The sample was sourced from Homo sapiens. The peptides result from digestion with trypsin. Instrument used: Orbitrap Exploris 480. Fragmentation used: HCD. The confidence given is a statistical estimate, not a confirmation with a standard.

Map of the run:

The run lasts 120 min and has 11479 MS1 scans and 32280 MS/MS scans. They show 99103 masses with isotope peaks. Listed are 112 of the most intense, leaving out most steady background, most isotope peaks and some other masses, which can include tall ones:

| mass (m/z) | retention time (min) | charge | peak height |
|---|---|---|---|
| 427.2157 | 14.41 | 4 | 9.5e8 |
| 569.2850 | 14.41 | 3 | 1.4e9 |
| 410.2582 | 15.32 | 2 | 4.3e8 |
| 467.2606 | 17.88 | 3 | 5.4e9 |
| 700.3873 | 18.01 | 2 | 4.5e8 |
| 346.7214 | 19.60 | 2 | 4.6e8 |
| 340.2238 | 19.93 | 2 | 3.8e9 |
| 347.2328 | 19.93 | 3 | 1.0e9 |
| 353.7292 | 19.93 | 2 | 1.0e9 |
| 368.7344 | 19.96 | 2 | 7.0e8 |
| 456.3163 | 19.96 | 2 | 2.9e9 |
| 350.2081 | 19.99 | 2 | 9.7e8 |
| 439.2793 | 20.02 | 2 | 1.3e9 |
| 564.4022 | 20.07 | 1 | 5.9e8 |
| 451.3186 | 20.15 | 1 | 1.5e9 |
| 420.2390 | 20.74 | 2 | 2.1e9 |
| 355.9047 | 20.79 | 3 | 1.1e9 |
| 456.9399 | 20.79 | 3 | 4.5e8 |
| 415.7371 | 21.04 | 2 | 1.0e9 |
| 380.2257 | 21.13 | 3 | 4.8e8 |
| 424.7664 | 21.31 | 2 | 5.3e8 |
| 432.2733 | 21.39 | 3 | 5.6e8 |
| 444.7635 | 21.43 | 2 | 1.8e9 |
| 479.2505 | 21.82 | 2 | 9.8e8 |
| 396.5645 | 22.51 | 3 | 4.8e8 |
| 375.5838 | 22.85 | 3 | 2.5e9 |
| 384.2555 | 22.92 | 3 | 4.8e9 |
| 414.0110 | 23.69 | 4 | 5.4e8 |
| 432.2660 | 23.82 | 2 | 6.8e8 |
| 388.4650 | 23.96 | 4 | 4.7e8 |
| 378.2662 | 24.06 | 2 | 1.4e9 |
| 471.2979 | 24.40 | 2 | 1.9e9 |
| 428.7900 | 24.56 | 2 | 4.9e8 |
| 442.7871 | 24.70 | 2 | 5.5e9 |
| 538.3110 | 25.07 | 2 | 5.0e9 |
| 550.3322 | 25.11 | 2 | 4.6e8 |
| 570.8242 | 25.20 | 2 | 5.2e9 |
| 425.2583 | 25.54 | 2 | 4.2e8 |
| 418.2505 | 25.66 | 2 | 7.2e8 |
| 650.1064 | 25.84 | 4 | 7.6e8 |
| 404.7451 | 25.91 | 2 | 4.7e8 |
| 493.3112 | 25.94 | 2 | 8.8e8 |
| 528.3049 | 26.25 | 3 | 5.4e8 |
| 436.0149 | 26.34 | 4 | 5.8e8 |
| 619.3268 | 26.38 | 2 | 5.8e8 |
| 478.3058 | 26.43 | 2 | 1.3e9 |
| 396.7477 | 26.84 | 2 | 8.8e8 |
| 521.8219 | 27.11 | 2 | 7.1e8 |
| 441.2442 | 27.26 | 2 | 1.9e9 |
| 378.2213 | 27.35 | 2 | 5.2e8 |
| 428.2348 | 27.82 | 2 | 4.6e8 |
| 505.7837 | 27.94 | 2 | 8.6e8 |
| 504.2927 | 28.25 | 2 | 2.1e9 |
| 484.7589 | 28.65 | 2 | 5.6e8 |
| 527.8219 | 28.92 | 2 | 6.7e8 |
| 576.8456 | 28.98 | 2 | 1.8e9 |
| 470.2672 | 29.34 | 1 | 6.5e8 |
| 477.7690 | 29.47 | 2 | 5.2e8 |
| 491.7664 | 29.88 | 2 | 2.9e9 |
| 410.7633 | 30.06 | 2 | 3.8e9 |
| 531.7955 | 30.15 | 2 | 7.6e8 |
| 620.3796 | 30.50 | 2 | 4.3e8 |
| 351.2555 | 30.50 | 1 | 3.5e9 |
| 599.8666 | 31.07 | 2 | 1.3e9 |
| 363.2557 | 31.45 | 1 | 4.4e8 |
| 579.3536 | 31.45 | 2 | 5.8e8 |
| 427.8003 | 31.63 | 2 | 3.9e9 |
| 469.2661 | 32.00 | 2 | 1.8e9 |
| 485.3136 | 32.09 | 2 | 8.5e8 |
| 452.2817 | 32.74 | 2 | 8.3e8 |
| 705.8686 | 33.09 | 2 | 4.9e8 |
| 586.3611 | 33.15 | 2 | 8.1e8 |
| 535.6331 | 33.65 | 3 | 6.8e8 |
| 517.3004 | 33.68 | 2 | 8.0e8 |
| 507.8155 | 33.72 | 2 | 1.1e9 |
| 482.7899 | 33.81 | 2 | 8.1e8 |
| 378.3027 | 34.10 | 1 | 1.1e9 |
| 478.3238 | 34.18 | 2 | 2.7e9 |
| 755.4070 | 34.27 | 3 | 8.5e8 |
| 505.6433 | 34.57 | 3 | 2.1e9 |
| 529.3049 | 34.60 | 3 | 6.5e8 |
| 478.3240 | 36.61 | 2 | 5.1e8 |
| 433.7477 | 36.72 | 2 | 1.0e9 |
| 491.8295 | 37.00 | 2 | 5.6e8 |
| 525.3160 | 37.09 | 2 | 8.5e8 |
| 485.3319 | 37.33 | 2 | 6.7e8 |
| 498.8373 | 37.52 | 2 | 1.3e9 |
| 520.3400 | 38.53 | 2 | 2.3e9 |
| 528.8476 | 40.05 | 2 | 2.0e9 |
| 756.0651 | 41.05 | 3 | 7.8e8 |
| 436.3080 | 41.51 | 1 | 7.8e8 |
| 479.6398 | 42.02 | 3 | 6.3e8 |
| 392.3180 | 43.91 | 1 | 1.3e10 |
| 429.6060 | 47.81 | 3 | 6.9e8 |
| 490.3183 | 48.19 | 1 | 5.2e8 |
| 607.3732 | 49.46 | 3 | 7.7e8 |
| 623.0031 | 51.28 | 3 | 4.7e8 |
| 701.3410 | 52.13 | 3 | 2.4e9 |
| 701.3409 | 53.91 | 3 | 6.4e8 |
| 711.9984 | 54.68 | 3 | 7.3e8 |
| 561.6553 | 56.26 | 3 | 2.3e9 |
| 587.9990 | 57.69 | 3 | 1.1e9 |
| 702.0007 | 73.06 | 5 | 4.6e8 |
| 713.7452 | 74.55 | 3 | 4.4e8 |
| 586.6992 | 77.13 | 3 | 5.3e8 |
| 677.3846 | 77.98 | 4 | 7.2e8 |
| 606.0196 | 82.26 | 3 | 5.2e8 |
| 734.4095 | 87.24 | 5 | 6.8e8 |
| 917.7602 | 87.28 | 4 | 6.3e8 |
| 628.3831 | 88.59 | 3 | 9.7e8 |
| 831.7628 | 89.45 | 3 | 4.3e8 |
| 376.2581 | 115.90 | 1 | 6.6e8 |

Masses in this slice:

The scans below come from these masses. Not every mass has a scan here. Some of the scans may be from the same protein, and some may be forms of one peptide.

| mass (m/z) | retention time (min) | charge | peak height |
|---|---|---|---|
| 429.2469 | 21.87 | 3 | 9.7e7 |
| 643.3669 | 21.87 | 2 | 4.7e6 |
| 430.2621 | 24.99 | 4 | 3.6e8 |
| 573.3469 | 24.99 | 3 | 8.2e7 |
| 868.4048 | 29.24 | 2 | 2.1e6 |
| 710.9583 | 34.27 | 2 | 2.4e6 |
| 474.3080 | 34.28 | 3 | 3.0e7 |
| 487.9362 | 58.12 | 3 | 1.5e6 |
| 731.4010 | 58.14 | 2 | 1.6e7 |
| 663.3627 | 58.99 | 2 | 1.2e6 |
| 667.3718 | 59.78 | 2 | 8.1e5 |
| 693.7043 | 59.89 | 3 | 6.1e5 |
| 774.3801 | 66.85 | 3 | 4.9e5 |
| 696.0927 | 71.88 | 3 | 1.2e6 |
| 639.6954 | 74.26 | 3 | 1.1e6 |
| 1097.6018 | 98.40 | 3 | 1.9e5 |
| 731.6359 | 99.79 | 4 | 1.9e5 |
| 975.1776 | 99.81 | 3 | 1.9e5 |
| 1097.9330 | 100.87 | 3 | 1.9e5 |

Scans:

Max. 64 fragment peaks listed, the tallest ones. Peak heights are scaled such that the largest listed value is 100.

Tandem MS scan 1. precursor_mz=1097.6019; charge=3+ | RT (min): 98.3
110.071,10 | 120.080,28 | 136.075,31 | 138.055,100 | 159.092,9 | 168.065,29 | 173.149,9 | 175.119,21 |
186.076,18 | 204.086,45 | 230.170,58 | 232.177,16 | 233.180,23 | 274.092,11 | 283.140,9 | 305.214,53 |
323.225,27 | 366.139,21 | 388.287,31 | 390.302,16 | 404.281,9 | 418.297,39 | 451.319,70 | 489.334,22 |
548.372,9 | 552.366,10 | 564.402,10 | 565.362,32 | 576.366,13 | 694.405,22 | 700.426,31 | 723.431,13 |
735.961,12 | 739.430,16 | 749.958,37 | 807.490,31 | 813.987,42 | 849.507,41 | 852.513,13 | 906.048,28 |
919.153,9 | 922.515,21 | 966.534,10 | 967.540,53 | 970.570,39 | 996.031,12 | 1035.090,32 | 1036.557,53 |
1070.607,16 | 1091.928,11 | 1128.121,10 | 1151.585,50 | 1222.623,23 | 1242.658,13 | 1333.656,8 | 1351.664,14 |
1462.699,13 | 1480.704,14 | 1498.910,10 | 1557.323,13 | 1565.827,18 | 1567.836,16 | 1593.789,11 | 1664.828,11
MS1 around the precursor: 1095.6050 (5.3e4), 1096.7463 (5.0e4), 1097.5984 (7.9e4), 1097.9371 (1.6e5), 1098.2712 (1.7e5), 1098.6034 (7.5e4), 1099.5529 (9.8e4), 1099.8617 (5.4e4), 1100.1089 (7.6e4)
Potential peptides:
1) (+304.21)-LASYLDK(+304.21)VQALEEAN(+0.98)NDLENK(+304.21) [0.98]
Source protein: Keratin, type I cytoskeletal 9 (KRT9, P35527) (or a close relative), a common contaminant
Labelled peaks:
110.071,10 ? | 120.080,28 ? | 136.075,31 imm(Y) | 138.055,100 ? | 159.092,9 ? | 168.065,29 ? | 173.149,9 ? | 175.119,21 ? |
186.076,18 ? | 204.086,45 ? | 230.170,58 ? | 232.177,16 ? | 233.180,23 ? | 274.092,11 ? | 283.140,9 ? | 305.214,53 tag ion |
323.225,27 ? | 366.139,21 ? | 388.287,31 ? | 390.302,16 a1 | 404.281,9 ? | 418.297,39 b1 | 451.319,70 y1 | 489.334,22 b2 |
548.372,9 a3 | 552.366,10 ? | 564.402,10 ? | 565.362,32 y2 | 576.366,13 b3 | 694.405,22 y3 | 700.426,31 b7²⁺ | 723.431,13 ? |
735.961,12 ? | 739.430,16 b4 | 749.958,37 b8²⁺ | 807.490,31 y4 | 813.987,42 b9²⁺ | 849.507,41 b10²⁺ | 852.513,13 b5 | 906.048,28 b11²⁺ |
919.153,9 ? | 922.515,21 y5 | 966.534,10 ? | 967.540,53 b6 | 970.570,39 b12²⁺ | 996.031,12 ? | 1035.090,32 b13²⁺ | 1036.557,53 y6 |
1070.607,16 b14²⁺ | 1091.928,11 precursor-NH3³⁺ | 1128.121,10 b15²⁺ | 1151.585,50 y7 | 1222.623,23 y8 | 1242.658,13 b17²⁺ | 1333.656,8 y9-H2O | 1351.664,14 y9 |
1462.699,13 y10-H2O | 1480.704,14 y10 | 1498.910,10 b8 | 1557.323,13 ? | 1565.827,18 ? | 1567.836,16 ? | 1593.789,11 y11 | 1664.828,11 y12

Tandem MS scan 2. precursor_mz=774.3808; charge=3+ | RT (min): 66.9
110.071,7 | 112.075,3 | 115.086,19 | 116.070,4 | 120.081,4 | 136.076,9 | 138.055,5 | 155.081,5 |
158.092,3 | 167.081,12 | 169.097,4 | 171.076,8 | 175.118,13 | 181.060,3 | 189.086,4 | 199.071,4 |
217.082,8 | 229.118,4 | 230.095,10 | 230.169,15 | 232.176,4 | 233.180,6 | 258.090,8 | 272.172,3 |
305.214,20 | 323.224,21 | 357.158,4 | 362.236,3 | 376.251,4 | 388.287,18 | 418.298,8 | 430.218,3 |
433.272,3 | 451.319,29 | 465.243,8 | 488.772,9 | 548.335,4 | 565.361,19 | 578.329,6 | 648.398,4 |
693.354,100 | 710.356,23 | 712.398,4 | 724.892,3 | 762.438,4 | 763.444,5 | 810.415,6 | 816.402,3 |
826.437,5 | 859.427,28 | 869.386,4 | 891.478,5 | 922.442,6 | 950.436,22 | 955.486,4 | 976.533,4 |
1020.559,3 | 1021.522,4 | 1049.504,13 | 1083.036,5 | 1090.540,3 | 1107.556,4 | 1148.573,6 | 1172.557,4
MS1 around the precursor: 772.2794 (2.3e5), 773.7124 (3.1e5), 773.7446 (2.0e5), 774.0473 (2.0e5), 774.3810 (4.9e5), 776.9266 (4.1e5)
Potential peptides:
1) (+304.21)-C(+57.02)LDPC(+57.02)VVSEENM(+15.99)NK(+304.21) selected as M+2 [0.99]
Source protein: Complement factor H-related protein 5 (CFHR5, Q9BXR6)
Labelled peaks:
110.071,7 ? | 112.075,3 ? | 115.086,19 ? | 116.070,4 ? | 120.081,4 ? | 136.076,9 ? | 138.055,5 ? | 155.081,5 ? |
158.092,3 ? | 167.081,12 ? | 169.097,4 ? | 171.076,8 ? | 175.118,13 ? | 181.060,3 ? | 189.086,4 ? | 199.071,4 ? |
217.082,8 ? | 229.118,4 ? | 230.095,10 ? | 230.169,15 ? | 232.176,4 ? | 233.180,6 ? | 258.090,8 ? | 272.172,3 ? |
305.214,20 tag ion | 323.224,21 ? | 357.158,4 internal PC(+57.02)V | 362.236,3 ? | 376.251,4 ? | 388.287,18 ? | 418.298,8 ? | 430.218,3 ? |
433.272,3 ? | 451.319,29 y1 | 465.243,8 b1 | 488.772,9 ? | 548.335,4 y2-NH3 | 565.361,19 y2 | 578.329,6 b2 | 648.398,4 y3-CH4SO |
693.354,100 b3 | 710.356,23 ? | 712.398,4 y3 | 724.892,3 ? | 762.438,4 y4-CH4SO | 763.444,5 y4-CH4SO iso1 | 810.415,6 ? | 816.402,3 ? |
826.437,5 y4 | 859.427,28 ? | 869.386,4 ? | 891.478,5 y5-CH4SO | 922.442,6 a5 | 950.436,22 b5 | 955.486,4 y5 | 976.533,4 ? |
1020.559,3 ? | 1021.522,4 ? | 1049.504,13 b6 | 1083.036,5 ? | 1090.540,3 ? | 1107.556,4 y7-CH4SO | 1148.573,6 b7 | 1172.557,4 ?

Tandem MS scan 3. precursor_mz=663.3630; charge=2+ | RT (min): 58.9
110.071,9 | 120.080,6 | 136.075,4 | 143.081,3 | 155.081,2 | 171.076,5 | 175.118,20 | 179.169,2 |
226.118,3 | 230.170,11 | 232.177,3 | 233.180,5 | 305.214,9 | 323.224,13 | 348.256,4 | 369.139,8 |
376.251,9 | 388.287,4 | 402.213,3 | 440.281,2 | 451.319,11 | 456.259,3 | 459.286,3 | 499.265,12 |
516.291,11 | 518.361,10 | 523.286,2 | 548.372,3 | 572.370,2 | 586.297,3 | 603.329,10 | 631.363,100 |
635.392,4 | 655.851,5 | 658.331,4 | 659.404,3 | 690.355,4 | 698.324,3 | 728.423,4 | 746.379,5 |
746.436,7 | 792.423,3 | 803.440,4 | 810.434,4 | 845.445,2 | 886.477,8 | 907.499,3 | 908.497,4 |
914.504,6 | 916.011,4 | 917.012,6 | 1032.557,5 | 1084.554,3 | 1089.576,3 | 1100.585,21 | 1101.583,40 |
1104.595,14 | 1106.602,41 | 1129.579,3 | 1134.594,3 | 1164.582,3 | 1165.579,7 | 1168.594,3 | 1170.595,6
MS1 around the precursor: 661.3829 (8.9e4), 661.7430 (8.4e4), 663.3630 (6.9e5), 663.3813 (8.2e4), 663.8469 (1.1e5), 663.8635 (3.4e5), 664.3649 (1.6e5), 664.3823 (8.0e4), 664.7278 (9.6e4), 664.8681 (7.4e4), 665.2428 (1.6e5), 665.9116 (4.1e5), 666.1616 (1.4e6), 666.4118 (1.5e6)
Potential peptides:
1) (+304.21)-AM(+15.99)ISSPPFR [0.99]
Source protein: Complement factor H-related protein 5 (CFHR5, Q9BXR6)
Labelled peaks:
110.071,9 ? | 120.080,6 imm(F) | 136.075,4 ? | 143.081,3 ? | 155.081,2 ? | 171.076,5 ? | 175.118,20 y1 | 179.169,2 ? |
226.118,3 ? | 230.170,11 ? | 232.177,3 ? | 233.180,5 ? | 305.214,9 tag ion | 323.224,13 ? | 348.256,4 a1 | 369.139,8 ? |
376.251,9 b1 | 388.287,4 ? | 402.213,3 y3-NH3 | 440.281,2 ? | 451.319,11 ? | 456.259,3 ? | 459.286,3 b2-CH4SO | 499.265,12 y4-NH3 |
516.291,11 y4 | 518.361,10 ? | 523.286,2 b2 | 548.372,3 ? | 572.370,2 b3-CH4SO | 586.297,3 y5-NH3 | 603.329,10 y5 | 631.363,100 precursor-CH4SO²⁺ |
635.392,4 ? | 655.851,5 ? | 658.331,4 ? | 659.404,3 b4-CH4SO | 690.355,4 y6 | 698.324,3 ? | 728.423,4 ? | 746.379,5 ? |
746.436,7 b5-CH4SO | 792.423,3 b5-H2O | 803.440,4 y7 | 810.434,4 b5 | 845.445,2 ? | 886.477,8 y8-CH4SO | 907.499,3 ? | 908.497,4 ? |
914.504,6 ? | 916.011,4 ? | 917.012,6 ? | 1032.557,5 ? | 1084.554,3 ? | 1089.576,3 ? | 1100.585,21 ? | 1101.583,40 ? |
1104.595,14 ? | 1106.602,41 ? | 1129.579,3 ? | 1134.594,3 ? | 1164.582,3 ? | 1165.579,7 ? | 1168.594,3 ? | 1170.595,6 ?

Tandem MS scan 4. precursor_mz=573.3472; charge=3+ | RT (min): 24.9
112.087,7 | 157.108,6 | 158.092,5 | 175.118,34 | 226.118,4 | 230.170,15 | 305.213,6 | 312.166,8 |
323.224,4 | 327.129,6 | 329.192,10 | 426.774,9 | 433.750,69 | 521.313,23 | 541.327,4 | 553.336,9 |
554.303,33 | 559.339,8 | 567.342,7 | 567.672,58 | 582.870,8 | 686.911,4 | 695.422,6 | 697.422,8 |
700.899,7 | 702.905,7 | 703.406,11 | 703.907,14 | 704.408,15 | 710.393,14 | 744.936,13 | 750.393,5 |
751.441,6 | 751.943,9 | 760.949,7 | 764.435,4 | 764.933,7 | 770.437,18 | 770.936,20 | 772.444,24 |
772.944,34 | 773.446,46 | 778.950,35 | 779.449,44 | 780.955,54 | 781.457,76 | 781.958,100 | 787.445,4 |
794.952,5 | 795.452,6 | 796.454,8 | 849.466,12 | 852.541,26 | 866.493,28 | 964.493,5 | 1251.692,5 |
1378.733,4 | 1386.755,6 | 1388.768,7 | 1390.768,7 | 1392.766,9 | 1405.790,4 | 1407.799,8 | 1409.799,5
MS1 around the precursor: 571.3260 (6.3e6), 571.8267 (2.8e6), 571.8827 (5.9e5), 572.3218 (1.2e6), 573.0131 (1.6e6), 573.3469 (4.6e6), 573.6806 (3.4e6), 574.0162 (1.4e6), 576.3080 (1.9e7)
Potential peptides:
1) (+304.21)-K(+304.21)DVGRPQPGR [0.98]
Source protein: Transgelin-2 (TAGLN2, P37802)
Labelled peaks:
112.087,7 imm(R-NH3) | 157.108,6 y1-H2O | 158.092,5 y1-NH3 | 175.118,34 y1 | 226.118,4 ? | 230.170,15 ? | 305.213,6 tag ion | 312.166,8 y3-NH3 |
323.224,4 ? | 327.129,6 ? | 329.192,10 y3 | 426.774,9 b2²⁺ | 433.750,69 y8²⁺ | 521.313,23 ? | 541.327,4 ? | 553.336,9 ? |
554.303,33 y5 | 559.339,8 ? | 567.342,7 precursor-H2O³⁺ | 567.672,58 precursor-NH3³⁺ | 582.870,8 b5²⁺ | 686.911,4 b7-NH3²⁺ | 695.422,6 b7²⁺ | 697.422,8 ? |
700.899,7 ? | 702.905,7 ? | 703.406,11 ? | 703.907,14 ? | 704.408,15 ? | 710.393,14 ? | 744.936,13 ? | 750.393,5 y7-NH3 |
751.441,6 ? | 751.943,9 ? | 760.949,7 ? | 764.435,4 ? | 764.933,7 ? | 770.437,18 ? | 770.936,20 ? | 772.444,24 ? |
772.944,34 ? | 773.446,46 ? | 778.950,35 ? | 779.449,44 ? | 780.955,54 ? | 781.457,76 ? | 781.958,100 ? | 787.445,4 ? |
794.952,5 ? | 795.452,6 ? | 796.454,8 ? | 849.466,12 y8-NH3 | 852.541,26 b2 | 866.493,28 y8 | 964.493,5 y9-NH3 | 1251.692,5 ? |
1378.733,4 ? | 1386.755,6 ? | 1388.768,7 ? | 1390.768,7 ? | 1392.766,9 ? | 1405.790,4 ? | 1407.799,8 ? | 1409.799,5 ?

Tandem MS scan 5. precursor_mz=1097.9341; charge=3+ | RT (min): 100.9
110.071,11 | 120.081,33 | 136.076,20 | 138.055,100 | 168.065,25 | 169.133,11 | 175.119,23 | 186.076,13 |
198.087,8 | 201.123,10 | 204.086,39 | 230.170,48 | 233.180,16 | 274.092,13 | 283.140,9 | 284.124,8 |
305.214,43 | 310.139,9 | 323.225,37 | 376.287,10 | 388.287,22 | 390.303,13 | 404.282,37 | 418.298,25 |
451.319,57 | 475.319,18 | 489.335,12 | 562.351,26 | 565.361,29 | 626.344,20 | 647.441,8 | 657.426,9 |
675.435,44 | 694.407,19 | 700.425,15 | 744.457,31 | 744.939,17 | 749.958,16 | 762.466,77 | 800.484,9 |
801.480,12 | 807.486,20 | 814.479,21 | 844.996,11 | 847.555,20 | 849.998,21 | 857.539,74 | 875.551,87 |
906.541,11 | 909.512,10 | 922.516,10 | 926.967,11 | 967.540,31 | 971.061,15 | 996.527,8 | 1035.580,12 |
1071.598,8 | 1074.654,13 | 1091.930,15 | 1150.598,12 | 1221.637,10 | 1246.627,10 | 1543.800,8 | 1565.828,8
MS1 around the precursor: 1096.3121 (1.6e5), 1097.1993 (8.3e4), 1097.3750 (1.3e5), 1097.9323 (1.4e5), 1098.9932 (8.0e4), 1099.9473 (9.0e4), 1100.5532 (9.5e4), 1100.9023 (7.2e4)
Potential peptides:
1) (+304.21)-LASYLDK(+304.21)VQ(+0.98)ALEEANNDLENK(+304.21) selected as M+1 [0.90]
Source protein: Keratin, type I cytoskeletal 9 (KRT9, P35527) (or a close relative), a common contaminant
Labelled peaks:
110.071,11 ? | 120.081,33 ? | 136.076,20 imm(Y) | 138.055,100 ? | 168.065,25 ? | 169.133,11 ? | 175.119,23 ? | 186.076,13 ? |
198.087,8 ? | 201.123,10 ? | 204.086,39 ? | 230.170,48 ? | 233.180,16 ? | 274.092,13 ? | 283.140,9 ? | 284.124,8 ? |
305.214,43 tag ion | 310.139,9 ? | 323.225,37 ? | 376.287,10 ? | 388.287,22 ? | 390.303,13 a1 | 404.282,37 ? | 418.298,25 b1 |
451.319,57 y1 | 475.319,18 ? | 489.335,12 b2 | 562.351,26 ? | 565.361,29 y2 | 626.344,20 ? | 647.441,8 ? | 657.426,9 ? |
675.435,44 ? | 694.407,19 y3 | 700.425,15 b7²⁺ | 744.457,31 ? | 744.939,17 ? | 749.958,16 b8²⁺ | 762.466,77 ? | 800.484,9 ? |
801.480,12 ? | 807.486,20 y4 | 814.479,21 b9²⁺ | 844.996,11 ? | 847.555,20 ? | 849.998,21 b10²⁺ | 857.539,74 ? | 875.551,87 ? |
906.541,11 b11²⁺ | 909.512,10 ? | 922.516,10 y5 | 926.967,11 ? | 967.540,31 b6 | 971.061,15 b12²⁺ | 996.527,8 ? | 1035.580,12 b13²⁺ |
1071.598,8 ? | 1074.654,13 ? | 1091.930,15 precursor-NH3³⁺ | 1150.598,12 y7 | 1221.637,10 y8 | 1246.627,10 ? | 1543.800,8 ? | 1565.828,8 ?

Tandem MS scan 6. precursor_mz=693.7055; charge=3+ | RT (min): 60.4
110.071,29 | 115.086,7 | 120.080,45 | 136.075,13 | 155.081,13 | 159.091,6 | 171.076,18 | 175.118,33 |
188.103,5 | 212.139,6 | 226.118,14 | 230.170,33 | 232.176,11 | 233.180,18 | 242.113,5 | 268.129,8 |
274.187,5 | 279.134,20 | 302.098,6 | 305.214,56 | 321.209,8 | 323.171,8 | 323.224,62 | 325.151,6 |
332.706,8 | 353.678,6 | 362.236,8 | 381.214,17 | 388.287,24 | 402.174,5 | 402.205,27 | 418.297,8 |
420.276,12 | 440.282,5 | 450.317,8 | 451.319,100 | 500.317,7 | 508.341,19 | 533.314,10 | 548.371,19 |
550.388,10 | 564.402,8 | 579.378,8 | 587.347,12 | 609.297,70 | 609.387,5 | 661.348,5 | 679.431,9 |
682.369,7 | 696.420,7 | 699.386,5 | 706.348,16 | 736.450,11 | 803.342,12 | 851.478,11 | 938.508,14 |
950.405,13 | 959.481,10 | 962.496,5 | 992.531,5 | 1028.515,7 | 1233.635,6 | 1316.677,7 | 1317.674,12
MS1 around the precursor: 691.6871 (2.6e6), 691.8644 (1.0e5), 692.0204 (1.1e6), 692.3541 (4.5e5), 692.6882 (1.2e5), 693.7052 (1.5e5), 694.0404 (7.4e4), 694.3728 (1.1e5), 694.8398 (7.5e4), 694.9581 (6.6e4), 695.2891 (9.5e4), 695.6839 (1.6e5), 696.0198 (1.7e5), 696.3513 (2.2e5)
Potential peptides:
1) (+304.21)-SC(+57.02)GPPPQLSN(+0.98)GEVK(+304.21) [0.90]
Source protein: Complement factor H-related protein 5 (CFHR5, Q9BXR6)
Labelled peaks:
110.071,29 ? | 115.086,7 ? | 120.080,45 ? | 136.075,13 ? | 155.081,13 ? | 159.091,6 ? | 171.076,18 ? | 175.118,33 ? |
188.103,5 ? | 212.139,6 ? | 226.118,14 ? | 230.170,33 ? | 232.176,11 ? | 233.180,18 ? | 242.113,5 ? | 268.129,8 ? |
274.187,5 ? | 279.134,20 ? | 302.098,6 internal N(+0.98)GE | 305.214,56 tag ion | 321.209,8 ? | 323.171,8 internal PPQ | 323.224,62 ? | 325.151,6 ? |
332.706,8 ? | 353.678,6 ? | 362.236,8 ? | 381.214,17 ? | 388.287,24 ? | 402.174,5 ? | 402.205,27 ? | 418.297,8 ? |
420.276,12 ? | 440.282,5 ? | 450.317,8 ? | 451.319,100 y1 | 500.317,7 ? | 508.341,19 ? | 533.314,10 ? | 548.371,19 ? |
550.388,10 y2 | 564.402,8 ? | 579.378,8 ? | 587.347,12 ? | 609.297,70 b3 | 609.387,5 ? | 661.348,5 ? | 679.431,9 y3 |
682.369,7 ? | 696.420,7 ? | 699.386,5 ? | 706.348,16 b4 | 736.450,11 y4 | 803.342,12 ? | 851.478,11 y5 | 938.508,14 y6 |
950.405,13 ? | 959.481,10 ? | 962.496,5 ? | 992.531,5 ? | 1028.515,7 b7 | 1233.635,6 ? | 1316.677,7 ? | 1317.674,12 ?

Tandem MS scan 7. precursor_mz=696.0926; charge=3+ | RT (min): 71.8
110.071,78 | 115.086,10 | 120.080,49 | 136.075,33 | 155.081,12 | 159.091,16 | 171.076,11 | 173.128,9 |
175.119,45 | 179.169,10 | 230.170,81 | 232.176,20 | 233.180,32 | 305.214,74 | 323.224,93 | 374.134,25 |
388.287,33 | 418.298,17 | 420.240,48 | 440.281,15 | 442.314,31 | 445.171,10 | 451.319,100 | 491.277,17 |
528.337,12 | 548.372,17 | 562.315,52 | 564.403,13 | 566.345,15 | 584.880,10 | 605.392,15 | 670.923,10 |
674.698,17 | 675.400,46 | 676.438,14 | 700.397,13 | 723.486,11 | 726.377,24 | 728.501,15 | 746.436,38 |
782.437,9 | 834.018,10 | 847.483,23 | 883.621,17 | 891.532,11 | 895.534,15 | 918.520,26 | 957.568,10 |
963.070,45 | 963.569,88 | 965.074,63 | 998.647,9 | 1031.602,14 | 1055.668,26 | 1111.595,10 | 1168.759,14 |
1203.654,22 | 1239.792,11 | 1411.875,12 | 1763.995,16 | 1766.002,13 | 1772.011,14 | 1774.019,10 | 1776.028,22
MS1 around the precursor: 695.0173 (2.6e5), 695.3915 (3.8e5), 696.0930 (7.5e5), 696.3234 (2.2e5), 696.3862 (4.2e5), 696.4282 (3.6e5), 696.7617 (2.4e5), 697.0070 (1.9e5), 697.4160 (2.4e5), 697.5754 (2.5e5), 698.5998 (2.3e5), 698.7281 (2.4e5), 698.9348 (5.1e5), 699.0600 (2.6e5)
Potential peptides:
1) (+304.21)-DAALATALGDK(+304.21)K(+304.21) [0.99]
Source protein: Lamin-B1 (LMNB1, P20700)
Labelled peaks:
110.071,78 ? | 115.086,10 ? | 120.080,49 ? | 136.075,33 ? | 155.081,12 ? | 159.091,16 ? | 171.076,11 ? | 173.128,9 ? |
175.119,45 ? | 179.169,10 ? | 230.170,81 ? | 232.176,20 ? | 233.180,32 ? | 305.214,74 tag ion | 323.224,93 ? | 374.134,25 ? |
388.287,33 ? | 418.298,17 ? | 420.240,48 b1 | 440.281,15 ? | 442.314,31 y2²⁺ | 445.171,10 ? | 451.319,100 y1 | 491.277,17 b2 |
528.337,12 y4²⁺ | 548.372,17 ? | 562.315,52 b3 | 564.403,13 ? | 566.345,15 ? | 584.880,10 y5²⁺ | 605.392,15 ? | 670.923,10 y7²⁺ |
674.698,17 ? | 675.400,46 b4 | 676.438,14 ? | 700.397,13 ? | 723.486,11 ? | 726.377,24 ? | 728.501,15 ? | 746.436,38 b5 |
782.437,9 ? | 834.018,10 y11²⁺ | 847.483,23 b6 | 883.621,17 y2 | 891.532,11 ? | 895.534,15 ? | 918.520,26 b7 | 957.568,10 ? |
963.070,45 ? | 963.569,88 ? | 965.074,63 ? | 998.647,9 y3 | 1031.602,14 b8 | 1055.668,26 y4 | 1111.595,10 ? | 1168.759,14 y5 |
1203.654,22 b10 | 1239.792,11 y6 | 1411.875,12 y8 | 1763.995,16 ? | 1766.002,13 ? | 1772.011,14 ? | 1774.019,10 ? | 1776.028,22 ?

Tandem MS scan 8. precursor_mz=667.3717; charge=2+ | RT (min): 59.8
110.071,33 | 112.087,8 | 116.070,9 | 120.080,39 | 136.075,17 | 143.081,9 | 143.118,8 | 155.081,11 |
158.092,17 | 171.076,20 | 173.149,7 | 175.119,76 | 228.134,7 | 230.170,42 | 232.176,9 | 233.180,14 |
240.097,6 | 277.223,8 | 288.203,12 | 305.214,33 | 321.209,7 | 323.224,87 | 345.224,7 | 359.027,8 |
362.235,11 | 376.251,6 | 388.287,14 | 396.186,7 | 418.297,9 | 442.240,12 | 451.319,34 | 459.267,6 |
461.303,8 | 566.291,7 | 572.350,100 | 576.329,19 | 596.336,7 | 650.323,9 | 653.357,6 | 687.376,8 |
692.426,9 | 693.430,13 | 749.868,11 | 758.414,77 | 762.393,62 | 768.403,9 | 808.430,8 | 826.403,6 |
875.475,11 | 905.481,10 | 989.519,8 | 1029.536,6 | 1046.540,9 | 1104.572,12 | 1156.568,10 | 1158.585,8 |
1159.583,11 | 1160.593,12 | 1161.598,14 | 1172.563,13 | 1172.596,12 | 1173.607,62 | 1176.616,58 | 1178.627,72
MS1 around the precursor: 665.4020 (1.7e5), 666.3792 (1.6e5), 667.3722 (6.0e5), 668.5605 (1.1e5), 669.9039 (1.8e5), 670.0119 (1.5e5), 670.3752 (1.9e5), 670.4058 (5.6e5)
Potential peptides:
1) (+304.21)-GVDADINGLR [0.99]
Source protein: Keratin, type I cytoskeletal 9 (KRT9, P35527) (or a close relative), a common contaminant
Labelled peaks:
110.071,33 ? | 112.087,8 imm(R-NH3) | 116.070,9 ? | 120.080,39 ? | 136.075,17 ? | 143.081,9 ? | 143.118,8 ? | 155.081,11 ? |
158.092,17 y1-NH3 | 171.076,20 ? | 173.149,7 ? | 175.119,76 y1 | 228.134,7 ? | 230.170,42 ? | 232.176,9 ? | 233.180,14 ? |
240.097,6 ? | 277.223,8 ? | 288.203,12 y2 | 305.214,33 tag ion | 321.209,7 ? | 323.224,87 ? | 345.224,7 y3 | 359.027,8 ? |
362.235,11 b1 | 376.251,6 ? | 388.287,14 ? | 396.186,7 ? | 418.297,9 ? | 442.240,12 y4-NH3 | 451.319,34 ? | 459.267,6 y4 |
461.303,8 b2 | 566.291,7 ? | 572.350,100 y5 | 576.329,19 b3 | 596.336,7 ? | 650.323,9 ? | 653.357,6 ? | 687.376,8 y6 |
692.426,9 ? | 693.430,13 ? | 749.868,11 ? | 758.414,77 y7 | 762.393,62 b5 | 768.403,9 ? | 808.430,8 ? | 826.403,6 ? |
875.475,11 b6 | 905.481,10 ? | 989.519,8 b7 | 1029.536,6 ? | 1046.540,9 b8 | 1104.572,12 ? | 1156.568,10 ? | 1158.585,8 ? |
1159.583,11 ? | 1160.593,12 ? | 1161.598,14 ? | 1172.563,13 ? | 1172.596,12 ? | 1173.607,62 ? | 1176.616,58 ? | 1178.627,72 ?

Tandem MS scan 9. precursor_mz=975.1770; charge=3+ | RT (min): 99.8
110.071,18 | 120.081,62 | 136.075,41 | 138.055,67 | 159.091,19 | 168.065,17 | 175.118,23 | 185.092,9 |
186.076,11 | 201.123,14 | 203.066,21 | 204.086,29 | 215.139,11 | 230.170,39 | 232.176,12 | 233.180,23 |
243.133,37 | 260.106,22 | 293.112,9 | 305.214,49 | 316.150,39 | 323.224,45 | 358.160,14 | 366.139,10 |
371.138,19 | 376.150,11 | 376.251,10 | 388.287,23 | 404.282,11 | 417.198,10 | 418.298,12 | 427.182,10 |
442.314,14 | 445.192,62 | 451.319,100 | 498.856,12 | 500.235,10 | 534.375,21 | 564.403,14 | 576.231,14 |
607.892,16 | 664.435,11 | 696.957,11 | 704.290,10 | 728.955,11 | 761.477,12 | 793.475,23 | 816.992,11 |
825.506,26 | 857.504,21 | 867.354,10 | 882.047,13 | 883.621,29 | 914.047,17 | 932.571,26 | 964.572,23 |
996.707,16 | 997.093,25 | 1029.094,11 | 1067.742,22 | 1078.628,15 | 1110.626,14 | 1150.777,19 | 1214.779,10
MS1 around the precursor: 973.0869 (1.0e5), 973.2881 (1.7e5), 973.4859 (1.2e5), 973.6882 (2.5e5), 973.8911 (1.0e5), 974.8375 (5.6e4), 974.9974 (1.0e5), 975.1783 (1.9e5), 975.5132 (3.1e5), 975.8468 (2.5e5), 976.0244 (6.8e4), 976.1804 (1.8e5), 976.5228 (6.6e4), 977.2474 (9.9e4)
Potential peptides:
1) SDLEMQYETLQEELM(+15.99)ALK(+304.21)K(+304.21) [0.99]
Source protein: Keratin, type I cytoskeletal 9 (KRT9, P35527) (or a close relative), a common contaminant
Labelled peaks:
110.071,18 ? | 120.081,62 ? | 136.075,41 imm(Y) | 138.055,67 ? | 159.091,19 ? | 168.065,17 ? | 175.118,23 ? | 185.092,9 ? |
186.076,11 ? | 201.123,14 ? | 203.066,21 b2 | 204.086,29 ? | 215.139,11 internal TL | 230.170,39 ? | 232.176,12 ? | 233.180,23 ? |
243.133,37 internal LE | 260.106,22 internal MQ | 293.112,9 internal YE | 305.214,49 tag ion | 316.150,39 b3 | 323.224,45 ? | 358.160,14 internal DLE | 366.139,10 ? |
371.138,19 ? | 376.150,11 ? | 376.251,10 ? | 388.287,23 ? | 404.282,11 ? | 417.198,10 a4 | 418.298,12 ? | 427.182,10 b4-H2O |
442.314,14 y2²⁺ | 445.192,62 b4 | 451.319,100 y1 | 498.856,12 y3²⁺ | 500.235,10 internal LQEE | 534.375,21 y4²⁺ | 564.403,14 ? | 576.231,14 b5 |
607.892,16 y5²⁺ | 664.435,11 y6²⁺ | 696.957,11 y7-CH4SO²⁺ | 704.290,10 b6 | 728.955,11 y7²⁺ | 761.477,12 y8-CH4SO²⁺ | 793.475,23 y8²⁺ | 816.992,11 ? |
825.506,26 y9-CH4SO²⁺ | 857.504,21 y9²⁺ | 867.354,10 b7 | 882.047,13 y10-CH4SO²⁺ | 883.621,29 y2 | 914.047,17 y10²⁺ | 932.571,26 y11-CH4SO²⁺ | 964.572,23 y11²⁺ |
996.707,16 y3 | 997.093,25 y12-CH4SO²⁺ | 1029.094,11 y12²⁺ | 1067.742,22 y4 | 1078.628,15 y13-CH4SO²⁺ | 1110.626,14 y13²⁺ | 1150.777,19 y5-CH4SO | 1214.779,10 y5

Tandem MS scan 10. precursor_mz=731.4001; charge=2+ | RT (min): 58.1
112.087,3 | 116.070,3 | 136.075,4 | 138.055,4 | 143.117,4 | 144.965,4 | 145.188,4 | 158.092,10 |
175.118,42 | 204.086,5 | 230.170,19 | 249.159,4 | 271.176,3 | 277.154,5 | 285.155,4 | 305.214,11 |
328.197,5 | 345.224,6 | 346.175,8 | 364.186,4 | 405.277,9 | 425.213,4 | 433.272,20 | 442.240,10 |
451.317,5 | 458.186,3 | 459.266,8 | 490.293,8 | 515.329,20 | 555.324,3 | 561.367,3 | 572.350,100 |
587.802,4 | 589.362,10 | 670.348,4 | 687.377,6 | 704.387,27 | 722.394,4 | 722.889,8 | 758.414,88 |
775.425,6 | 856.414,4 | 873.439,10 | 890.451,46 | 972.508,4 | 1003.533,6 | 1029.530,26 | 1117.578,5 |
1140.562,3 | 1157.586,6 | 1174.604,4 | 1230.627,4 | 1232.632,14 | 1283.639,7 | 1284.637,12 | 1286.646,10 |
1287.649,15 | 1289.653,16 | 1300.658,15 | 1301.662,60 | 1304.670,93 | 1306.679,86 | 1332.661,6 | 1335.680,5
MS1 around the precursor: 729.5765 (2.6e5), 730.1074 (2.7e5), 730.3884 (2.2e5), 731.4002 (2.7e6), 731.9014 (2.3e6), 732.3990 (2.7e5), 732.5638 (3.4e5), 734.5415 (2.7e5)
Relative to scan 8, this peptide measures about 128.06 Da heavier. Shared peaks include that scan's y1, y3, y4, y5, y6 and y7. Shifted by that mass: that scan's b1 to 490.29 (b2 here), b2 to 589.36 (b3 here), b3 to 704.39 (b4 here), b5 to 890.45 (b6 here), b6 to 1003.53 (b7 here).
Potential peptides:
1) (+304.21)-QGVDADINGLR [0.99]
Source protein: Keratin, type I cytoskeletal 9 (KRT9, P35527) (or a close relative), a common contaminant
Labelled peaks:
112.087,3 imm(R-NH3) | 116.070,3 ? | 136.075,4 ? | 138.055,4 ? | 143.117,4 ? | 144.965,4 ? | 145.188,4 ? | 158.092,10 y1-NH3 |
175.118,42 y1 | 204.086,5 ? | 230.170,19 ? | 249.159,4 ? | 271.176,3 y2-NH3 | 277.154,5 ? | 285.155,4 internal ING | 305.214,11 tag ion |
328.197,5 y3-NH3 | 345.224,6 y3 | 346.175,8 ? | 364.186,4 ? | 405.277,9 a1 | 425.213,4 ? | 433.272,20 b1 | 442.240,10 y4-NH3 |
451.317,5 ? | 458.186,3 ? | 459.266,8 y4 | 490.293,8 b2 | 515.329,20 ? | 555.324,3 y5-NH3 | 561.367,3 a3 | 572.350,100 y5 |
587.802,4 ? | 589.362,10 b3 | 670.348,4 y6-NH3 | 687.377,6 y6 | 704.387,27 b4 | 722.394,4 precursor-H2O²⁺ | 722.889,8 precursor-NH3²⁺ | 758.414,88 y7 |
775.425,6 b5 | 856.414,4 y8-NH3 | 873.439,10 y8 | 890.451,46 b6 | 972.508,4 y9 | 1003.533,6 b7 | 1029.530,26 y10 | 1117.578,5 b8 |
1140.562,3 ? | 1157.586,6 ? | 1174.604,4 b9 | 1230.627,4 ? | 1232.632,14 ? | 1283.639,7 ? | 1284.637,12 ? | 1286.646,10 ? |
1287.649,15 ? | 1289.653,16 ? | 1300.658,15 ? | 1301.662,60 ? | 1304.670,93 ? | 1306.679,86 ? | 1332.661,6 ? | 1335.680,5 ?

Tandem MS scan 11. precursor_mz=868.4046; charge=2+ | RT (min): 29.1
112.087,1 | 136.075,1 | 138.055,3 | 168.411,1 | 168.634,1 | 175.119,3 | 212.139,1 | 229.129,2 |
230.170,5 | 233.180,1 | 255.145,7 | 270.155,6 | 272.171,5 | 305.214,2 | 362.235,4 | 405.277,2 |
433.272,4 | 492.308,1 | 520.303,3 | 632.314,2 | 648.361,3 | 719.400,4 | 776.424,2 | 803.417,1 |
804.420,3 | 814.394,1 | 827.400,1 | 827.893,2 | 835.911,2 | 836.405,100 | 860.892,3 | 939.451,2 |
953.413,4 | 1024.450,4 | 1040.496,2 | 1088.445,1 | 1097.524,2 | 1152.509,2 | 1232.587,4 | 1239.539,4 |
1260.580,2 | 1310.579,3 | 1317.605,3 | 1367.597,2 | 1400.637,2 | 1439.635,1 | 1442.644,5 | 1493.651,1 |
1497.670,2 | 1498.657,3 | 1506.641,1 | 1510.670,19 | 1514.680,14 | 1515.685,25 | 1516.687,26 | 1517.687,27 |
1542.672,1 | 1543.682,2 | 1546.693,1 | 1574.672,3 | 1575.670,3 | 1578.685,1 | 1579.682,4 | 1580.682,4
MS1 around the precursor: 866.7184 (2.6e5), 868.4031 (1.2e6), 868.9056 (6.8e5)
Potential peptides:
1) (+304.21)-GASQAGM(+31.99)TGYGM(+15.99)PR [0.40]
Source protein: Transgelin-2 (TAGLN2, P37802) (or a close relative), if the peptide is right
Labelled peaks:
112.087,1 imm(R-NH3) | 136.075,1 imm(Y) | 138.055,3 ? | 168.411,1 ? | 168.634,1 ? | 175.119,3 y1 | 212.139,1 ? | 229.129,2 ? |
230.170,5 ? | 233.180,1 ? | 255.145,7 y2-NH3 | 270.155,6 ? | 272.171,5 y2 | 305.214,2 tag ion | 362.235,4 b1 | 405.277,2 a2 |
433.272,4 b2 | 492.308,1 a3 | 520.303,3 b3 | 632.314,2 y6-CH4SO | 648.361,3 b4 | 719.400,4 b5 | 776.424,2 b6 | 803.417,1 ? |
804.420,3 ? | 814.394,1 ? | 827.400,1 ? | 827.893,2 ? | 835.911,2 ? | 836.405,100 precursor-CH4SO²⁺ | 860.892,3 ? | 939.451,2 b7 |
953.413,4 y9-CH4SO | 1024.450,4 y10-CH4SO | 1040.496,2 b8 | 1088.445,1 y10 | 1097.524,2 b9 | 1152.509,2 y11-CH4SO | 1232.587,4 a10 | 1239.539,4 y12-CH4SO |
1260.580,2 b10 | 1310.579,3 y13-CH4SO | 1317.605,3 b11 | 1367.597,2 ? | 1400.637,2 b12-CH4SO | 1439.635,1 ? | 1442.644,5 ? | 1493.651,1 ? |
1497.670,2 ? | 1498.657,3 ? | 1506.641,1 ? | 1510.670,19 ? | 1514.680,14 ? | 1515.685,25 ? | 1516.687,26 ? | 1517.687,27 ? |
1542.672,1 ? | 1543.682,2 b13-H2O | 1546.693,1 ? | 1574.672,3 ? | 1575.670,3 ? | 1578.685,1 ? | 1579.682,4 ? | 1580.682,4 ?

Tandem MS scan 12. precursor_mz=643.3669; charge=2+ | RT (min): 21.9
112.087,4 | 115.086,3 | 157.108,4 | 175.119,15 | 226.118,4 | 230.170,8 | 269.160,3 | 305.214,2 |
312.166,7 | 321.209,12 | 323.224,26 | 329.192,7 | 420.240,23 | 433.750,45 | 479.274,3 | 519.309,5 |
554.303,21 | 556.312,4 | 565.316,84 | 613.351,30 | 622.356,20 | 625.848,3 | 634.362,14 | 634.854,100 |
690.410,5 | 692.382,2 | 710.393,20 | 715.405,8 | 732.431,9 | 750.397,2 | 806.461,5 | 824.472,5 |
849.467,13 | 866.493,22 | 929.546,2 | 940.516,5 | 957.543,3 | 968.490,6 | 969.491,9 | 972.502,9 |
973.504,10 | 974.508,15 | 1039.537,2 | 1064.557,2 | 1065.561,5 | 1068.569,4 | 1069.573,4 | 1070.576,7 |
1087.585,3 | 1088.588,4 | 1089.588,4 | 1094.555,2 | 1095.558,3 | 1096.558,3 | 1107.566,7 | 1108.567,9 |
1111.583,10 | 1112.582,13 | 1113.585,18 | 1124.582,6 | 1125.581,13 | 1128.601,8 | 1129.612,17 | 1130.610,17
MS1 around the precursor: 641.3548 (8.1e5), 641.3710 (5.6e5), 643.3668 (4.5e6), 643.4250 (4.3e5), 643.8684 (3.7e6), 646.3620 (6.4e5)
Relative to scan 4, this peptide measures about 432.30 Da lighter. Shared peaks include that scan's y1, y3, y5, y8 and y8²⁺. Moved by the same mass, divided by the ion's charge: scan 4's b2 to 420.24 (b1 here), b7²⁺ to 479.27 (b6²⁺ here).
Potential peptides:
1) (+304.21)-DVGRPQPGR [0.99]
Source protein: Transgelin-2 (TAGLN2, P37802)
Labelled peaks:
112.087,4 imm(R-NH3) | 115.086,3 ? | 157.108,4 y1-H2O | 175.119,15 y1 | 226.118,4 internal PQ | 230.170,8 ? | 269.160,3 ? | 305.214,2 tag ion |
312.166,7 y3-NH3 | 321.209,12 ? | 323.224,26 ? | 329.192,7 y3 | 420.240,23 b1 | 433.750,45 y8²⁺ | 479.274,3 b6²⁺ | 519.309,5 b2 |
554.303,21 y5 | 556.312,4 b8²⁺ | 565.316,84 ? | 613.351,30 ? | 622.356,20 ? | 625.848,3 ? | 634.362,14 precursor-H2O²⁺ | 634.854,100 precursor-NH3²⁺ |
690.410,5 ? | 692.382,2 ? | 710.393,20 ? | 715.405,8 b4-NH3 | 732.431,9 b4 | 750.397,2 y7-NH3 | 806.461,5 ? | 824.472,5 ? |
849.467,13 y8-NH3 | 866.493,22 y8 | 929.546,2 a6 | 940.516,5 b6-NH3 | 957.543,3 b6 | 968.490,6 ? | 969.491,9 ? | 972.502,9 ? |
973.504,10 ? | 974.508,15 ? | 1039.537,2 ? | 1064.557,2 ? | 1065.561,5 ? | 1068.569,4 ? | 1069.573,4 ? | 1070.576,7 ? |
1087.585,3 ? | 1088.588,4 ? | 1089.588,4 ? | 1094.555,2 ? | 1095.558,3 ? | 1096.558,3 ? | 1107.566,7 ? | 1108.567,9 ? |
1111.583,10 ? | 1112.582,13 ? | 1113.585,18 ? | 1124.582,6 ? | 1125.581,13 ? | 1128.601,8 ? | 1129.612,17 ? | 1130.610,17 ?

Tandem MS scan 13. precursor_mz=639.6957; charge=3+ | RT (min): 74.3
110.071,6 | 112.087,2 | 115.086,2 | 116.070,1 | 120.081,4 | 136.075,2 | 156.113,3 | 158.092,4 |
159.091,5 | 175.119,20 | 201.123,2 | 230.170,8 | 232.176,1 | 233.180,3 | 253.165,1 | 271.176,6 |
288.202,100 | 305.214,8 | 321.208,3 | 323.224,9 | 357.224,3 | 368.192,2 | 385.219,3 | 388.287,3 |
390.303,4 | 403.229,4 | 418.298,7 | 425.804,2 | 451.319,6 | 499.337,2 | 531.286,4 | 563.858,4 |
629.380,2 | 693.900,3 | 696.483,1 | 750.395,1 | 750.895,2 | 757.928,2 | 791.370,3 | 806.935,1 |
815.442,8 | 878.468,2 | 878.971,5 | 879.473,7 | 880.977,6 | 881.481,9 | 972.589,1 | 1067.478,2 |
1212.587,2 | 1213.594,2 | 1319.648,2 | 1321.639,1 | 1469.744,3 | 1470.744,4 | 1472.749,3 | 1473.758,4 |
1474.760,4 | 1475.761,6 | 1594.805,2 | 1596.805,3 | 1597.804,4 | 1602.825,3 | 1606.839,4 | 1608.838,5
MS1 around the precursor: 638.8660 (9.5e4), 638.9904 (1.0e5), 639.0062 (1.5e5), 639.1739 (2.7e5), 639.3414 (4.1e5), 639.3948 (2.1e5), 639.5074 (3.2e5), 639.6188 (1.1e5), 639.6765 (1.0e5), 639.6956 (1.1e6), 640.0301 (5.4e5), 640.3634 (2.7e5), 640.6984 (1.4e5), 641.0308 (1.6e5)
Potential peptides:
1) (+304.21)-IK(+304.21)FEMEQN(+0.98)LR [0.99]
Source protein: Keratin, type I cytoskeletal 9 (KRT9, P35527) (or a close relative), a common contaminant
Labelled peaks:
110.071,6 ? | 112.087,2 imm(R-NH3) | 115.086,2 ? | 116.070,1 ? | 120.081,4 imm(F) | 136.075,2 ? | 156.113,3 ? | 158.092,4 y1-NH3 |
159.091,5 ? | 175.119,20 y1 | 201.123,2 ? | 230.170,8 ? | 232.176,1 ? | 233.180,3 ? | 253.165,1 ? | 271.176,6 y2-NH3 |
288.202,100 y2 | 305.214,8 tag ion | 321.208,3 ? | 323.224,9 ? | 357.224,3 ? | 368.192,2 ? | 385.219,3 y3-H2O | 388.287,3 ? |
390.303,4 a1 | 403.229,4 y3 | 418.298,7 b1 | 425.804,2 b2²⁺ | 451.319,6 ? | 499.337,2 b3²⁺ | 531.286,4 y4 | 563.858,4 b4²⁺ |
629.380,2 b5²⁺ | 693.900,3 b6²⁺ | 696.483,1 ? | 750.395,1 y9²⁺ | 750.895,2 y9²⁺ iso1 | 757.928,2 b7²⁺ | 791.370,3 y6 | 806.935,1 b8-NH3²⁺ |
815.442,8 b8²⁺ | 878.468,2 ? | 878.971,5 ? | 879.473,7 ? | 880.977,6 ? | 881.481,9 ? | 972.589,1 ? | 1067.478,2 y8 |
1212.587,2 ? | 1213.594,2 ? | 1319.648,2 ? | 1321.639,1 ? | 1469.744,3 ? | 1470.744,4 ? | 1472.749,3 ? | 1473.758,4 ? |
1474.760,4 ? | 1475.761,6 ? | 1594.805,2 ? | 1596.805,3 ? | 1597.804,4 ? | 1602.825,3 ? | 1606.839,4 ? | 1608.838,5 ?

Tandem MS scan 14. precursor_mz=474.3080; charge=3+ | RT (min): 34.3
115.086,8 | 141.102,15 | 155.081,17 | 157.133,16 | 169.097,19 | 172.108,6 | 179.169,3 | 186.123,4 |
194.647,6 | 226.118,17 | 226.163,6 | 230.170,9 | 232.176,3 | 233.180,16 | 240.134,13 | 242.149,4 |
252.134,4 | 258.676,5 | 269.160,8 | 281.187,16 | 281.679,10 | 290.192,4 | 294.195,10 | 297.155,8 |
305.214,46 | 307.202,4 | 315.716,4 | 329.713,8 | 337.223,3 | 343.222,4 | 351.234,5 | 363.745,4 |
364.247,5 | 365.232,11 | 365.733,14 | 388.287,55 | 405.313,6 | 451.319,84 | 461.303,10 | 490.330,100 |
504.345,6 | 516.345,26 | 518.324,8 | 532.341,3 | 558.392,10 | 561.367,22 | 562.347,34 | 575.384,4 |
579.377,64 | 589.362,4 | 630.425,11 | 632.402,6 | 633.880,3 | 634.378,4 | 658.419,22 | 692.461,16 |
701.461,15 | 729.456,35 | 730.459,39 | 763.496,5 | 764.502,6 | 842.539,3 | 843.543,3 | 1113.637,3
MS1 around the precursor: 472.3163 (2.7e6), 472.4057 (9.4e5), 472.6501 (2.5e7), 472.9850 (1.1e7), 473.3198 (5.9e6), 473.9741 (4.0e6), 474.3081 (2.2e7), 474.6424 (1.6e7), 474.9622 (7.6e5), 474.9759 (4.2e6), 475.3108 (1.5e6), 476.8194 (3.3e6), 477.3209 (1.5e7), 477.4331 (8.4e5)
Potential peptides:
1) K(+304.21)GPAAIQK(+304.21) [0.85]
Source protein: Keratin, type I cytoskeletal 9 (KRT9, P35527) (or a close relative), a common contaminant
Labelled peaks:
115.086,8 ? | 141.102,15 internal PA-CO | 155.081,17 internal GP | 157.133,16 ? | 169.097,19 internal PA | 172.108,6 ? | 179.169,3 ? | 186.123,4 ? |
194.647,6 ? | 226.118,17 internal GPA | 226.163,6 y1²⁺ | 230.170,9 ? | 232.176,3 ? | 233.180,16 ? | 240.134,13 internal PAA | 242.149,4 internal IQ |
252.134,4 ? | 258.676,5 ? | 269.160,8 ? | 281.187,16 ? | 281.679,10 y2-NH3²⁺ | 290.192,4 y2²⁺ | 294.195,10 b3²⁺ | 297.155,8 internal GPAA |
305.214,46 tag ion | 307.202,4 ? | 315.716,4 ? | 329.713,8 b4²⁺ | 337.223,3 ? | 343.222,4 ? | 351.234,5 ? | 363.745,4 ? |
364.247,5 ? | 365.232,11 b5²⁺ | 365.733,14 ? | 388.287,55 ? | 405.313,6 a1 | 451.319,84 y1 | 461.303,10 ? | 490.330,100 b2 |
504.345,6 ? | 516.345,26 ? | 518.324,8 ? | 532.341,3 ? | 558.392,10 ? | 561.367,22 y2-H2O | 562.347,34 y2-NH3 | 575.384,4 ? |
579.377,64 y2 | 589.362,4 ? | 630.425,11 a4 | 632.402,6 ? | 633.880,3 ? | 634.378,4 ? | 658.419,22 b4 | 692.461,16 y3 |
701.461,15 a5 | 729.456,35 b5 | 730.459,39 ? | 763.496,5 y4 | 764.502,6 ? | 842.539,3 b6 | 843.543,3 b6 iso1 | 1113.637,3 ?

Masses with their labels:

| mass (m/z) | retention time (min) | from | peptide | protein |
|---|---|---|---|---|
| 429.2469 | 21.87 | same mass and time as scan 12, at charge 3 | (+304.21)-DVGRPQPGR | TAGLN2 |
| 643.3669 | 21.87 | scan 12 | (+304.21)-DVGRPQPGR | TAGLN2 |
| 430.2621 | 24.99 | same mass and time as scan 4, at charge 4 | (+304.21)-K(+304.21)DVGRPQPGR | TAGLN2 |
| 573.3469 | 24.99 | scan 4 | (+304.21)-K(+304.21)DVGRPQPGR | TAGLN2 |
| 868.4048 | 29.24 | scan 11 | (+304.21)-GASQAGM(+31.99)TGYGM(+15.99)PR (only a guess) | TAGLN2 (or a close relative), if the peptide is right |
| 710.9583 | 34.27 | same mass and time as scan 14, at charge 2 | K(+304.21)GPAAIQK(+304.21) | KRT9 (or a close relative), a contaminant |
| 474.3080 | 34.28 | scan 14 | K(+304.21)GPAAIQK(+304.21) | KRT9 (or a close relative), a contaminant |
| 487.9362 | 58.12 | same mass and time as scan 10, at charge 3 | (+304.21)-QGVDADINGLR | KRT9 (or a close relative), a contaminant |
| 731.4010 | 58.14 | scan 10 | (+304.21)-QGVDADINGLR | KRT9 (or a close relative), a contaminant |
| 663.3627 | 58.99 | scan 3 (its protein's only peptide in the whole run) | (+304.21)-AM(+15.99)ISSPPFR | CFHR5 (rests on one peptide) |
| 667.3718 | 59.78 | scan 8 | (+304.21)-GVDADINGLR | KRT9 (or a close relative), a contaminant |
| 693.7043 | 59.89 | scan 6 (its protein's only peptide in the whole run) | (+304.21)-SC(+57.02)GPPPQLSN(+0.98)GEVK(+304.21) | CFHR5 (rests on one peptide) |
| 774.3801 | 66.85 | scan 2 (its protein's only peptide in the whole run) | (+304.21)-C(+57.02)LDPC(+57.02)VVSEENM(+15.99)NK(+304.21) selected as M+2 | CFHR5 (rests on one peptide) |
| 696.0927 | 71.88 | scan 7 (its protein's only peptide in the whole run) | (+304.21)-DAALATALGDK(+304.21)K(+304.21) | LMNB1 (rests on one peptide) |
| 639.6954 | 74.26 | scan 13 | (+304.21)-IK(+304.21)FEMEQN(+0.98)LR | KRT9 (or a close relative), a contaminant |
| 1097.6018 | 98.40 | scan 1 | (+304.21)-LASYLDK(+304.21)VQALEEAN(+0.98)NDLENK(+304.21) | KRT9 (or a close relative), a contaminant |
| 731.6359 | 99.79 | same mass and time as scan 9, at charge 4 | SDLEMQYETLQEELM(+15.99)ALK(+304.21)K(+304.21) | KRT9 (or a close relative), a contaminant |
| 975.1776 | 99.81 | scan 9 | SDLEMQYETLQEELM(+15.99)ALK(+304.21)K(+304.21) | KRT9 (or a close relative), a contaminant |
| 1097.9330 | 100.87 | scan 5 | (+304.21)-LASYLDK(+304.21)VQ(+0.98)ALEEANNDLENK(+304.21) selected as M+1 | KRT9 (or a close relative), a contaminant |

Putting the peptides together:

- Scans 1, 5, 8, 9, 10, 13 and 14: 6 peptides of Keratin, type I cytoskeletal 9 (KRT9, P35527), a common contaminant. These scans cover residues 164-184, 192-199, 241-261 and 272-290 of its 623 residues.
- Scans 2, 3 and 6: 3 peptides of Complement factor H-related protein 5 (CFHR5, Q9BXR6). These scans cover residues 207-220, 503-516 and 547-555 of its 569 residues.
- Scans 4 and 12: 2 peptides of Transgelin-2 (TAGLN2, P37802). These scans cover residues 40-49 of its 199 residues. Scan 11 may belong here too.